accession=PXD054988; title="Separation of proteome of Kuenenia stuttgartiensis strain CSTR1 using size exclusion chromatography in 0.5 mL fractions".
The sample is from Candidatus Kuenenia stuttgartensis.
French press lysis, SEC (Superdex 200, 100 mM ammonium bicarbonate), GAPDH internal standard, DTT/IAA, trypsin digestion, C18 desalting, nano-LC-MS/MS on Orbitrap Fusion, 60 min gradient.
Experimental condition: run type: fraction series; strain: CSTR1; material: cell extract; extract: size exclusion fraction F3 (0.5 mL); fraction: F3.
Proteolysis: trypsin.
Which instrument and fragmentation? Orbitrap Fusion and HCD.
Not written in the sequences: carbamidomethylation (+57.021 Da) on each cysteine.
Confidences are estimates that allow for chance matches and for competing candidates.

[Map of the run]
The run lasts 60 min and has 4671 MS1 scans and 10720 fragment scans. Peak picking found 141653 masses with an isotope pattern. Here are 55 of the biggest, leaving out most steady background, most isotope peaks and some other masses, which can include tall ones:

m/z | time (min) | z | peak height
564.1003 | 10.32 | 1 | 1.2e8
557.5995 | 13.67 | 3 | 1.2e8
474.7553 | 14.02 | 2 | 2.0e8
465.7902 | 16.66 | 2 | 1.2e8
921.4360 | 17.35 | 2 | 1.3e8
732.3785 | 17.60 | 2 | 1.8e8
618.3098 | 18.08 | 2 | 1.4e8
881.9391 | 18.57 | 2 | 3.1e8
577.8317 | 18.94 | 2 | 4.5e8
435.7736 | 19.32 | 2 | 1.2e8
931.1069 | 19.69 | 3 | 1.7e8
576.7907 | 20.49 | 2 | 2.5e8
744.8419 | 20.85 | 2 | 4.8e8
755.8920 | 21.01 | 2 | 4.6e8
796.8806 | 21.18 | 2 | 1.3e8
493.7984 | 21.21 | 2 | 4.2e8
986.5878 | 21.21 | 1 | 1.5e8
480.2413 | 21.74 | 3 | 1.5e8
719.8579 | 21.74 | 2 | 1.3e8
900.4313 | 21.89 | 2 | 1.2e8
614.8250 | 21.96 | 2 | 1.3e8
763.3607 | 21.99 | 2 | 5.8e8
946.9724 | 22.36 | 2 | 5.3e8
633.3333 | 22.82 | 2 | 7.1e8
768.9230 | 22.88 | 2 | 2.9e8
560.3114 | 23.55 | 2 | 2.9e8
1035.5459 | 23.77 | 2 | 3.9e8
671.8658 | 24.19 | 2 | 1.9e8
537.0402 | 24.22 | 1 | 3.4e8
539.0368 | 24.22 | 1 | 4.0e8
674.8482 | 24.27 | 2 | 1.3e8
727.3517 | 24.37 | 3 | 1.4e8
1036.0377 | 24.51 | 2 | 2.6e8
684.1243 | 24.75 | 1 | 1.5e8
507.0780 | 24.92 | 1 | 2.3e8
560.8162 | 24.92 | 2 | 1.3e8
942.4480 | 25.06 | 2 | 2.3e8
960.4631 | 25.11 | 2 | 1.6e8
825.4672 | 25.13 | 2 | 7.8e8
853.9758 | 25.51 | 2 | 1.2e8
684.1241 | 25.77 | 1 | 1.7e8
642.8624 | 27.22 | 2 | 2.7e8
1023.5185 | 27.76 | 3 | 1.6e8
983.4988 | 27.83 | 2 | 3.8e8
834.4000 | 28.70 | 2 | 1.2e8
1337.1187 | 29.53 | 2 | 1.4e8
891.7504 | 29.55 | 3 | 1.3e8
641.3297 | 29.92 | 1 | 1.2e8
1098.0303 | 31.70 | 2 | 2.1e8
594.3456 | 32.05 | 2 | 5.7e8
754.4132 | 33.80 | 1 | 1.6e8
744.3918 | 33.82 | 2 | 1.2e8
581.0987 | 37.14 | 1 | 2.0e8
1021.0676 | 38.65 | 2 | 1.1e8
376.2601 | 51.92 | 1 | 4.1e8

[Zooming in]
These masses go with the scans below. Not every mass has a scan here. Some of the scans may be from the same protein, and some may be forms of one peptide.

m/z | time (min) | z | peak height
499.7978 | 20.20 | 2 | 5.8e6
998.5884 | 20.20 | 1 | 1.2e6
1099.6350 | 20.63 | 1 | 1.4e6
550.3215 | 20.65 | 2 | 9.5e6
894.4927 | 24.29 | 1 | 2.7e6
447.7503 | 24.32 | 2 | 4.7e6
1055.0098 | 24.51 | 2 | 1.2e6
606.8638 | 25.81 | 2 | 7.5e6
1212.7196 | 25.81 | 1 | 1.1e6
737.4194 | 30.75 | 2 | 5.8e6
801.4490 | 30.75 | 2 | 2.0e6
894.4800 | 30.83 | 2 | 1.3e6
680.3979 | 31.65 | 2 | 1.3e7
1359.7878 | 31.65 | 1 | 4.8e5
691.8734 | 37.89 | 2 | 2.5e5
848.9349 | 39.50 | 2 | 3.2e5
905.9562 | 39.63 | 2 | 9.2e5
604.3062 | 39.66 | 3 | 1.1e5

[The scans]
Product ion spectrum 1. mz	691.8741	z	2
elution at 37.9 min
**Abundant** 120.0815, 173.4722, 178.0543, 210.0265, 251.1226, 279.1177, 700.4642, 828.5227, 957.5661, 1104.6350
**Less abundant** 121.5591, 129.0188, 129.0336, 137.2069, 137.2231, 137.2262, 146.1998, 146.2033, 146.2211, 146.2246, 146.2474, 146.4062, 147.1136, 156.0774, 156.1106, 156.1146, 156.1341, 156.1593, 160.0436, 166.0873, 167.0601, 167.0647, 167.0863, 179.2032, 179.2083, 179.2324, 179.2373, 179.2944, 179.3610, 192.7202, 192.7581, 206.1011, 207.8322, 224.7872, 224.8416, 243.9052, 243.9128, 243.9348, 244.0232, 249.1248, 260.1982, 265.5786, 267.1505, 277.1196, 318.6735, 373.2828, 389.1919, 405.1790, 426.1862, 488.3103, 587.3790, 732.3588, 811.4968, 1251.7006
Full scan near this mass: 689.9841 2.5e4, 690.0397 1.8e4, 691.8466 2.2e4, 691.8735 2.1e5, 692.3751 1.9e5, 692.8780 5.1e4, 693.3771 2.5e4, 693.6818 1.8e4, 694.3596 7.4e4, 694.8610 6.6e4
Possible sequences: {"MFFEQIVDILK": "99%"}
Marked peaks: 251.1226 (a2), 1104.6350 (y9), 120.0815 (imm(F)), 279.1177 (b2), 957.5661 (y8), 828.5227 (y7), 700.4642 (y6), 587.3790 (y5), 488.3103 (y4), 405.1790 (FEQ internal), 811.4968 (y7-NH3), 260.1982 (y2), 426.1862 (b3), 277.1196 (FE internal), 373.2828 (y3), 249.1248 (FE-CO internal), 1251.7006 (y10), 147.1136 (y1)

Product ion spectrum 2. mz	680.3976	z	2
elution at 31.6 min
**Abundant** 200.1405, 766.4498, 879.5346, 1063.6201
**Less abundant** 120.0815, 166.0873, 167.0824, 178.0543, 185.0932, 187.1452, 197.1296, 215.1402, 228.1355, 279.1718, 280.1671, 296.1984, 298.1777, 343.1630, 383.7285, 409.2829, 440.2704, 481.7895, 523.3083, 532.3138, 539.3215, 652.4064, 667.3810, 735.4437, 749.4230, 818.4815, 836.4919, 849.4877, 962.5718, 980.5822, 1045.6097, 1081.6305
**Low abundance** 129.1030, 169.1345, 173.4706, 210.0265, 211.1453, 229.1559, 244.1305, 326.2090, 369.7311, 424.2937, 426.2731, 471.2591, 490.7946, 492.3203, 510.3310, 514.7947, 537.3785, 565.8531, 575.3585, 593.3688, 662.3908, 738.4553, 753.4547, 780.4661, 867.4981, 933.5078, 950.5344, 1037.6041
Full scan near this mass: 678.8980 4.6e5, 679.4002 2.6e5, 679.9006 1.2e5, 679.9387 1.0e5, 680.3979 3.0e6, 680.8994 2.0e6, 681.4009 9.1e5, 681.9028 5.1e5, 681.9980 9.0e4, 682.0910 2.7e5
Possible sequences: {"NLDKPVVITTLF": "99%"}
Marked peaks: 766.4498 (b7), 879.5346 (b8), 200.1405 (a2), 1063.6201 (b10-H2O), 279.1718 (y2), 228.1355 (b2), 481.7895 (b9-H2O^2), 532.3138 (b10-H2O^2), 962.5718 (b9-H2O), 187.1452 (IT-CO internal), 667.3810 (b6), 440.2704 (b8^2), 1081.6305 (b10), 215.1402 (IT internal), 383.7285 (b7^2), 296.1984 (PVV internal), 166.0873 (y1), 197.1296 (PV internal), 980.5822 (b9), 120.0815 (imm(F)), 409.2829 (PVVI internal), 749.4230 (b7-NH3), 343.1630 (b3), 244.1305 (DK internal), 471.2591 (b4), 490.7946 (b9^2), 424.2937 (KPVV internal), 169.1345 (PV-CO internal), 738.4553 (a7), 510.3310 (PVVIT internal)

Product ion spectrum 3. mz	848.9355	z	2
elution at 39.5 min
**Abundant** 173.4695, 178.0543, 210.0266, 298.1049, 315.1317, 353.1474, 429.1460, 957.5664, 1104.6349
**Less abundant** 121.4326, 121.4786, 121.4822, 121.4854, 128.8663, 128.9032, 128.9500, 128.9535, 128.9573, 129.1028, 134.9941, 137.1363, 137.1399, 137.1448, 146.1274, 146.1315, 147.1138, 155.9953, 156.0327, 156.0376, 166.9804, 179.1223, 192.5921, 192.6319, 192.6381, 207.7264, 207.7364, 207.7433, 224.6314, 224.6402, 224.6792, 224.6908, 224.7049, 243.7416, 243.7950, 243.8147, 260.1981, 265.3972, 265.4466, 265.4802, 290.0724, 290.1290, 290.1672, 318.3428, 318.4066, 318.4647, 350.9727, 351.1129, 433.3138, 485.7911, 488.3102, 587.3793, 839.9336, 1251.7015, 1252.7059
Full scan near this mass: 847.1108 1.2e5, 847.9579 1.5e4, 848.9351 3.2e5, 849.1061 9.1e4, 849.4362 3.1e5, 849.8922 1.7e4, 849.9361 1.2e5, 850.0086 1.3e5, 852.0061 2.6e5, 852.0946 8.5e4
Relative to scan 1, the neutral mass is about 314.12 Da heavier. Recurring here: that scan's y1, y2, y4, y5, y8, y9 and y10.
Possible sequences: {"QGEMFFEQIVDILK": "99%"}
Marked peaks: 1104.6349 (y9), 315.1317 (b3), 298.1049 (b3-NH3), 429.1460 (b4-NH3), 957.5664 (y8), 488.3102 (y4), 260.1981 (y2), 839.9336 (prec-H2O^2), 1252.7059 (y10 M+1), 147.1138 (y1), 1251.7015 (y10), 587.3793 (y5), 129.1028 (y1-H2O)

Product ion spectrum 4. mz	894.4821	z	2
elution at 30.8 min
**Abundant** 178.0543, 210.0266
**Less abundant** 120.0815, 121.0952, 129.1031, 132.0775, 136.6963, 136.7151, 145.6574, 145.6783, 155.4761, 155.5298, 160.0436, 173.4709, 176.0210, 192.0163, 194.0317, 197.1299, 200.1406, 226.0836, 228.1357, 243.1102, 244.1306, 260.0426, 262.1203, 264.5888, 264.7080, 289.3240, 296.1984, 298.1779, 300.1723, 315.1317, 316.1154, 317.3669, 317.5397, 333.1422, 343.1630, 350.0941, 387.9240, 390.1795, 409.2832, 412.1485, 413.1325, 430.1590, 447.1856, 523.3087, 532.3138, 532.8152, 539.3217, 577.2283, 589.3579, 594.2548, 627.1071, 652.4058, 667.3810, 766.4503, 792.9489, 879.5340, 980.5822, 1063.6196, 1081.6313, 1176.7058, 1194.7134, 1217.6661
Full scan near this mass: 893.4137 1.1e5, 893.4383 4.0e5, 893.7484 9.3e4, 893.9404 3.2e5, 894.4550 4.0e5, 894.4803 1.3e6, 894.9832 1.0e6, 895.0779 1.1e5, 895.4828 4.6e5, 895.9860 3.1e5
Against scan 2, the neutral mass is about 428.17 Da heavier. Shared peaks include that scan's b2, b3, b6, b7, b8, b9 and b10. Moved by the same mass: scan 2's y1 to 594.2548 (y5 here).
Possible sequences: {"NLDKPVVITTLFNQGE": "99%"}
Marked peaks: 120.0815 (imm(F)), 766.4503 (b7), 879.5340 (b8), 228.1357 (b2), 315.1317 (y3-H2O), 200.1406 (a2), 333.1422 (y3), 447.1856 (y4), 1194.7134 (b11), 430.1590 (y4-NH3), 532.8152 (b10-H2O^2 M+1), 532.3138 (b10-H2O^2), 667.3810 (b6), 1063.6196 (b10-H2O), 343.1630 (b3), 1081.6313 (b10), 296.1984 (PVV internal), 594.2548 (y5), 316.1154 (y3-NH3), 390.1795 (FNQ internal), 409.2832 (PVVI internal), 980.5822 (b9), 577.2283 (y5-NH3), 1176.7058 (b11-H2O)

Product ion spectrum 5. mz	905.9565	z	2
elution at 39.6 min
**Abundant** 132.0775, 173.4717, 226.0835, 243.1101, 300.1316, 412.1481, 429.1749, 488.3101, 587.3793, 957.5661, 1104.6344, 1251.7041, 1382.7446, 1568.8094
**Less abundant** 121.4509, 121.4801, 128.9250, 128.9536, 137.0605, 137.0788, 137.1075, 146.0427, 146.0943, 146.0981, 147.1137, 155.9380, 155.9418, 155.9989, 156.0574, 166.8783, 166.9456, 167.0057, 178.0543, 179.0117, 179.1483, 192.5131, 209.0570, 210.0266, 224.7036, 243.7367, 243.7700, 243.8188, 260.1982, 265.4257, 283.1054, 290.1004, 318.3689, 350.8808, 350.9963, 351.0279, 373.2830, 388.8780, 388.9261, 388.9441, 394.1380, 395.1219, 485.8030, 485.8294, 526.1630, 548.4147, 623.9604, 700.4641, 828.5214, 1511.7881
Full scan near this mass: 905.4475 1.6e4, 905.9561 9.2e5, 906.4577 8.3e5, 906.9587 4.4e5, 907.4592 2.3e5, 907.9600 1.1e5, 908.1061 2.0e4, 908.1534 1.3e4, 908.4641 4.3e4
Compared with scan 3, the neutral mass is about 114.04 Da heavier. Recurring here: scan 3's y1, y2, y4, y5, y8, y9 and y10. Moved by the same mass: scan 3's b3 to 429.1749 (b4 here).
Possible sequences: {"NQGEMFFEQIVDILK": "99%"}
Marked peaks: 1104.6344 (y9), 243.1101 (b2), 1251.7041 (y10), 1568.8094 (y13), 1382.7446 (y11), 226.0835 (b2-NH3), 957.5661 (y8), 488.3101 (y4), 587.3793 (y5), 429.1749 (b4), 300.1316 (b3), 412.1481 (b4-NH3), 700.4641 (y6), 260.1982 (y2), 828.5214 (y7), 373.2830 (y3), 147.1137 (y1), 1511.7881 (y12), 283.1054 (b3-NH3)

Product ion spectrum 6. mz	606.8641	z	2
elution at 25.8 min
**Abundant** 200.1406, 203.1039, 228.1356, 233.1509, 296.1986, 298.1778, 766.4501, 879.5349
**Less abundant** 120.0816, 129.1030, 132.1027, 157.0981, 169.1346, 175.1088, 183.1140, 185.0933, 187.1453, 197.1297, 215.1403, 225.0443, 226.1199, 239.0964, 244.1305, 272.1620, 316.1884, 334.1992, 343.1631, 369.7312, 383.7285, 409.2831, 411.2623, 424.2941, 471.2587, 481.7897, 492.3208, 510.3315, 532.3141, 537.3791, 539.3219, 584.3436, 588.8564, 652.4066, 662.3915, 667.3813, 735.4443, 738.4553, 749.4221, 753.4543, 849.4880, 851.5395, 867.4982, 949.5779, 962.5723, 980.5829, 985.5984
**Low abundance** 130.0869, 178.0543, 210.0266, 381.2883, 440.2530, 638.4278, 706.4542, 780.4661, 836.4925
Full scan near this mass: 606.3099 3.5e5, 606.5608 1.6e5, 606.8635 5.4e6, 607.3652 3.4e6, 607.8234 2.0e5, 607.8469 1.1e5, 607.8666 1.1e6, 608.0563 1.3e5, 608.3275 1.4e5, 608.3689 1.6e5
Against scan 2, the neutral mass is about 147.07 Da lighter. Shared peaks include that scan's b2, b3, b4, b6, b7, b7^2, b8 and b9. Moved by the same mass: that scan's y2 to 132.1027 (y1 here).
Possible sequences: {"NLDKPVVITTL": "99%"}
Marked peaks: 766.4501 (b7), 233.1509 (y2), 200.1406 (a2), 879.5349 (b8), 203.1039 (TT internal), 228.1356 (b2), 296.1986 (PVV internal), 667.3813 (b6), 962.5723 (b9-H2O), 215.1403 (y2-H2O), 175.1088 (TT-CO internal), 197.1297 (PV internal), 980.5829 (b9), 409.2831 (PVVI internal), 185.0933 (TT-H2O internal), 132.1027 (y1), 334.1992 (y3), 343.1631 (b3), 244.1305 (DK internal), 985.5984 (y9), 532.3141 (b10-H2O^2), 481.7897 (b9-H2O^2), 316.1884 (y3-H2O), 424.2941 (KPVV internal), 510.3315 (PVVIT internal), 749.4221 (b7-NH3), 851.5395 (a8), 738.4553 (a7), 471.2587 (b4), 383.7285 (b7^2), 169.1346 (PV-CO internal), 440.2530 (DKPV internal)

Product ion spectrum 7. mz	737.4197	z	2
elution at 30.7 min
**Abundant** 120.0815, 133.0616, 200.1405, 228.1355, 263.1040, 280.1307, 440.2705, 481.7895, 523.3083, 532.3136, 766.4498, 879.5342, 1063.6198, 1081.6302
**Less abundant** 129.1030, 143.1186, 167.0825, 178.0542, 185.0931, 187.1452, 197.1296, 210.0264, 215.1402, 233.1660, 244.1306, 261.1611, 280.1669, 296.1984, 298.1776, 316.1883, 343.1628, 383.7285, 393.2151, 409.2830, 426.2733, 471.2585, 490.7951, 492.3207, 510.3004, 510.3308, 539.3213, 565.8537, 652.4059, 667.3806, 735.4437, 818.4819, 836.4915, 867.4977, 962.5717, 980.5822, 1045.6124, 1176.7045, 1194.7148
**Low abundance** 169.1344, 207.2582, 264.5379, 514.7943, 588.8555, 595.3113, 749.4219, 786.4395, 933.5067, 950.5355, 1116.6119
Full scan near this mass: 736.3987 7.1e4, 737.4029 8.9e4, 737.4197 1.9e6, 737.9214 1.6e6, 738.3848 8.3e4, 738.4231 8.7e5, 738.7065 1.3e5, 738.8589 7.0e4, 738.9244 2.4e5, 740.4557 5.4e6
Compared with scan 2, this peptide measures about 114.04 Da heavier. Recurring here: scan 2's b6, b7, b7^2, b8, b8^2, b9, b9^2 and b10. Moved by the same mass: scan 2's y1 to 280.1307 (y2 here), y2 to 393.2151 (y3 here).
Possible sequences: {"NLDKPVVITTLFN": "99%"}
Marked peaks: 766.4498 (b7), 280.1307 (y2), 120.0815 (imm(F)), 1063.6198 (b10-H2O), 879.5342 (b8), 532.3136 (b10-H2O^2), 481.7895 (b9-H2O^2), 133.0616 (y1), 200.1405 (a2), 263.1040 (y2-NH3), 440.2705 (b8^2), 1081.6302 (b10), 228.1355 (b2), 1194.7148 (b11), 298.1776 (ITT-H2O internal), 962.5717 (b9-H2O), 261.1611 (LF internal), 667.3806 (b6), 980.5822 (b9), 233.1660 (LF-CO internal), 296.1984 (PVV internal), 1176.7045 (b11-H2O), 197.1296 (PV internal), 215.1402 (IT internal), 383.7285 (b7^2), 490.7951 (b9^2), 409.2830 (PVVI internal), 244.1306 (DK internal), 343.1628 (b3), 187.1452 (IT-CO internal), 316.1883 (ITT internal), 510.3308 (PVVIT internal), 393.2151 (y3), 471.2585 (b4), 749.4219 (b7-NH3), 588.8555 (b11-H2O^2), 169.1344 (PV-CO internal), 595.3113 (y5)

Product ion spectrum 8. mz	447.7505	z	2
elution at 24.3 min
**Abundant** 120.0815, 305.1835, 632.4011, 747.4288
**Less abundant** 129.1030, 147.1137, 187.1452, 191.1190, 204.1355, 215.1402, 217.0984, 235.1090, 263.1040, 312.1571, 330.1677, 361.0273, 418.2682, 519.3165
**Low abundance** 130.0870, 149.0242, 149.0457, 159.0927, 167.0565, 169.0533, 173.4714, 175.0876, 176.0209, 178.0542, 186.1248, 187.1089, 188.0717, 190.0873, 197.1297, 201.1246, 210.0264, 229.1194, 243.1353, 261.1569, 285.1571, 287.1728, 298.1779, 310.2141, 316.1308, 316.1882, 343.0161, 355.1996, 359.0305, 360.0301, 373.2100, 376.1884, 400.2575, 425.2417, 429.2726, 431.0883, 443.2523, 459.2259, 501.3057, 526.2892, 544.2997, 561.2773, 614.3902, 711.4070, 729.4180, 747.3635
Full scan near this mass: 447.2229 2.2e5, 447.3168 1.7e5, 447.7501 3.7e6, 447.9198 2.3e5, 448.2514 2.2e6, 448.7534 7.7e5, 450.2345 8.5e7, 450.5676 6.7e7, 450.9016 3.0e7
Possible sequences: {"FDLTLTGK": "99%"}
Marked peaks: 120.0815 (imm(F)), 305.1835 (y3), 632.4011 (y6), 747.4288 (y7), 235.1090 (a2), 519.3165 (y5), 263.1040 (b2), 204.1355 (y2), 418.2682 (y4), 215.1402 (LT internal), 312.1571 (DLT-H2O internal), 129.1030 (y1-H2O), 330.1677 (DLT internal), 147.1137 (y1), 187.1452 (LT-CO internal), 729.4180 (y7-H2O), 614.3902 (y6-H2O), 186.1248 (y2-H2O), 201.1246 (y4-NH3^2), 501.3057 (y5-H2O), 287.1728 (y3-H2O), 197.1297 (LT-H2O internal), 400.2575 (y4-H2O), 229.1194 (DL internal), 429.2726 (LTLT internal), 316.1882 (TLT internal), 130.0870 (y1-NH3), 298.1779 (TLT-H2O internal), 459.2259 (b4-H2O), 187.1089 (y2-NH3), 443.2523 (DLTL internal), 373.2100 (TLTG internal), 376.1884 (b3)

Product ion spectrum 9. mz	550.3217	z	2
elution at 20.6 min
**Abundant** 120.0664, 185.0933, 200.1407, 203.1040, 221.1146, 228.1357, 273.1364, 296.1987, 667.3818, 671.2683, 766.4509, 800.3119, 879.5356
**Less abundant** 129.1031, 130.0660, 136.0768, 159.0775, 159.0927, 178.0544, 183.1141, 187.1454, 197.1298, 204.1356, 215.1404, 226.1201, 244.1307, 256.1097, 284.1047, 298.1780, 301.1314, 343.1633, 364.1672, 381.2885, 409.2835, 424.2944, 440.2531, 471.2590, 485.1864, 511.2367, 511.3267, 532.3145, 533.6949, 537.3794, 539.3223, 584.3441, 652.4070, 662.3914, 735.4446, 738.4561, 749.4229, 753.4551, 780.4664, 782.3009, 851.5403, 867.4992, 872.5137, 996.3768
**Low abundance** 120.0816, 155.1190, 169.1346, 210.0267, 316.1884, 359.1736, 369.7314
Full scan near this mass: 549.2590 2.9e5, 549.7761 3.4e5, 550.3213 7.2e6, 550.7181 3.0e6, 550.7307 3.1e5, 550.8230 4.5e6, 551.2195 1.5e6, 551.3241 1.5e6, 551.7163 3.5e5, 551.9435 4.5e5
Against scan 6, the neutral mass is about 113.08 Da lighter. Recurring here: scan 6's b2, b3, b4, b6, b7 and b8. Shifted by that mass: scan 6's y2 to 120.0664 (y1 here), y3 to 221.1146 (y2 here), y9 to 872.5137 (y8 here).
Possible sequences: {"NLDKPVVITT": "99%"}
Marked peaks: 766.4509 (b7), 221.1146 (y2), 200.1407 (a2), 203.1040 (y2-H2O), 879.5356 (b8), 120.0664 (y1), 228.1357 (b2), 296.1987 (PVV internal), 667.3818 (b6), 215.1404 (IT internal), 409.2835 (PVVI internal), 197.1298 (PV internal), 244.1307 (DK internal), 424.2944 (KPVV internal), 872.5137 (y8), 343.1633 (b3), 187.1454 (IT-CO internal), 738.4561 (a7), 851.5403 (a8), 749.4229 (b7-NH3), 471.2590 (b4), 440.2531 (DKPV internal), 169.1346 (PV-CO internal), 316.1884 (y3-H2O)

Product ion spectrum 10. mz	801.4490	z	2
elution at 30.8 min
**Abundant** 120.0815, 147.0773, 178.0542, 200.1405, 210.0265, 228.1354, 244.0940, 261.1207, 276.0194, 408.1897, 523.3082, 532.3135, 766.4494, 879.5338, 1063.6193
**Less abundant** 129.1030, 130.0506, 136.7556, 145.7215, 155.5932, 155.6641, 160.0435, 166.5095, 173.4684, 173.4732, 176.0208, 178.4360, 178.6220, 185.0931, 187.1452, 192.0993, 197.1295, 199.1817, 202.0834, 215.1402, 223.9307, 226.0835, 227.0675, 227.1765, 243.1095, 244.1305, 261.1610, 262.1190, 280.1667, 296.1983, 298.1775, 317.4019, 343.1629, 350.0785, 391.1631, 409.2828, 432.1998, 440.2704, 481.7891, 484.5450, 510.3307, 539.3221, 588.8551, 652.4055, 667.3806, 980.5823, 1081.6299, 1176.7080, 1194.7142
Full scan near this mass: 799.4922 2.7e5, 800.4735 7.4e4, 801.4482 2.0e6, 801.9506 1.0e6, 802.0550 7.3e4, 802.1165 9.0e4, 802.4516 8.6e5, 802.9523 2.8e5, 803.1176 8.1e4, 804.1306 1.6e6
Relative to scan 7, the neutral mass is about 128.06 Da heavier. The two peak together, so the shorter may have broken off the longer in the ion source. Recurring here: that scan's b3, b6, b7, b8, b8^2, b9, b10 and b11. Shifted by that mass: that scan's y1 to 261.1207 (y2 here), y2 to 408.1897 (y3 here).
Possible sequences: {"NLDKPVVITTLFNQ": "99%"}
Marked peaks: 261.1207 (y2), 147.0773 (y1), 766.4494 (b7), 244.0940 (y2-NH3), 120.0815 (imm(F)), 879.5338 (b8), 532.3135 (b10-H2O^2), 228.1354 (b2), 408.1897 (y3), 1063.6193 (b10-H2O), 200.1405 (a2), 391.1631 (y3-NH3), 1081.6299 (b10), 130.0506 (y1-NH3), 1194.7142 (b11), 481.7891 (b9-H2O^2), 262.1190 (FN internal), 296.1983 (PVV internal), 244.1305 (DK internal), 667.3806 (b6), 440.2704 (b8^2), 243.1095 (y2-H2O), 980.5823 (b9), 197.1295 (PV internal), 409.2828 (PVVI internal), 215.1402 (IT internal), 343.1629 (b3), 588.8551 (b11-H2O^2), 1176.7080 (b11-H2O), 187.1452 (IT-CO internal), 510.3307 (PVVIT internal), 261.1610 (LF internal)

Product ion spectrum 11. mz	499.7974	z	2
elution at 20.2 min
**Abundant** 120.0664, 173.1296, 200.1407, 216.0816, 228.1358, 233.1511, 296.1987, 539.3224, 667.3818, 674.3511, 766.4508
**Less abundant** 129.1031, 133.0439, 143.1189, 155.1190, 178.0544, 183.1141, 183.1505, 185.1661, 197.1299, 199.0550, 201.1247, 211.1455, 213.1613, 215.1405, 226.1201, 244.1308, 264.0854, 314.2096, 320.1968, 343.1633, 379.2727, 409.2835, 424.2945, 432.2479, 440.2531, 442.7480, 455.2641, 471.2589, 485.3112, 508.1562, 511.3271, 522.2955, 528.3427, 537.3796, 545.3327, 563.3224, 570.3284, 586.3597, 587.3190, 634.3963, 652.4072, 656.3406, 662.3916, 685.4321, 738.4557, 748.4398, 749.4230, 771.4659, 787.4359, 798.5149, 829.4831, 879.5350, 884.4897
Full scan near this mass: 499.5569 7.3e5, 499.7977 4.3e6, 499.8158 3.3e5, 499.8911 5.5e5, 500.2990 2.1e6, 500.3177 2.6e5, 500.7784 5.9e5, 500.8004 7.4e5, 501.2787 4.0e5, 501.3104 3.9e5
Relative to scan 9, the neutral mass is about 101.05 Da lighter. Recurring here: that scan's b2, b3, b4, b6, b7, b8 and y1. Moved by the same mass: that scan's y8 to 771.4659 (y7 here).
Possible sequences: {"NLDKPVVIT": "99%"}
Marked peaks: 766.4508 (b7), 200.1407 (a2), 120.0664 (y1), 667.3818 (b6), 296.1987 (PVV internal), 233.1511 (y2), 228.1358 (b2), 424.2945 (KPVV internal), 771.4659 (y7), 738.4557 (a7), 409.2835 (PVVI internal), 749.4230 (b7-NH3), 343.1633 (b3), 440.2531 (DKPV internal), 215.1405 (y2-H2O), 879.5350 (b8), 471.2589 (b4), 528.3427 (y5), 314.2096 (y3-H2O), 748.4398 (b7-H2O)

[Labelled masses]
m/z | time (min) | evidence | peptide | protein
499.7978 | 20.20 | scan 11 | NLDKPVVIT | Uncharacterized protein (Q1Q2S9)
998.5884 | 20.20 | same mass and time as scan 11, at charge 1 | NLDKPVVIT | Uncharacterized protein (Q1Q2S9)
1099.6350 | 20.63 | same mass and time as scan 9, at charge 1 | NLDKPVVITT | Uncharacterized protein (Q1Q2S9)
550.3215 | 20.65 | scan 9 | NLDKPVVITT | Uncharacterized protein (Q1Q2S9)
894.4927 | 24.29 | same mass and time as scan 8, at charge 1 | FDLTLTGK | Uncharacterized protein (Q1Q2S9)
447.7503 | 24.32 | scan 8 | FDLTLTGK | Uncharacterized protein (Q1Q2S9)
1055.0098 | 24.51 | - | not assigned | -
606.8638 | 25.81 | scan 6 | NLDKPVVITTL | Uncharacterized protein (Q1Q2S9)
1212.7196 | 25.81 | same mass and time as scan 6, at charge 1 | NLDKPVVITTL | Uncharacterized protein (Q1Q2S9)
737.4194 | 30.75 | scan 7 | NLDKPVVITTLFN | Uncharacterized protein (Q1Q2S9)
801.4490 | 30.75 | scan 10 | NLDKPVVITTLFNQ | Uncharacterized protein (Q1Q2S9)
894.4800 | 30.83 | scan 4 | NLDKPVVITTLFNQGE | Uncharacterized protein (Q1Q2S9)
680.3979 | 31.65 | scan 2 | NLDKPVVITTLF | Uncharacterized protein (Q1Q2S9)
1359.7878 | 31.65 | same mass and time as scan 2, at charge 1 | NLDKPVVITTLF | Uncharacterized protein (Q1Q2S9)
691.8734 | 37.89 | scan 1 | MFFEQIVDILK | Uncharacterized protein (Q1Q2S9)
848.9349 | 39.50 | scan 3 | QGEMFFEQIVDILK | Uncharacterized protein (Q1Q2S9)
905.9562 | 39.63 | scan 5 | NQGEMFFEQIVDILK | Uncharacterized protein (Q1Q2S9)
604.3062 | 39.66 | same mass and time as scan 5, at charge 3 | NQGEMFFEQIVDILK | Uncharacterized protein (Q1Q2S9)

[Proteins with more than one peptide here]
- Scans 1, 2, 3, 4, 5, 6, 7, 8, 9, 10 and 11: 11 peptides of Uncharacterized protein (kuste3558, Q1Q2S9, Kuenenia stuttgartiensis). These scans cover residues 111-118 and 131-157 of its 569 residues.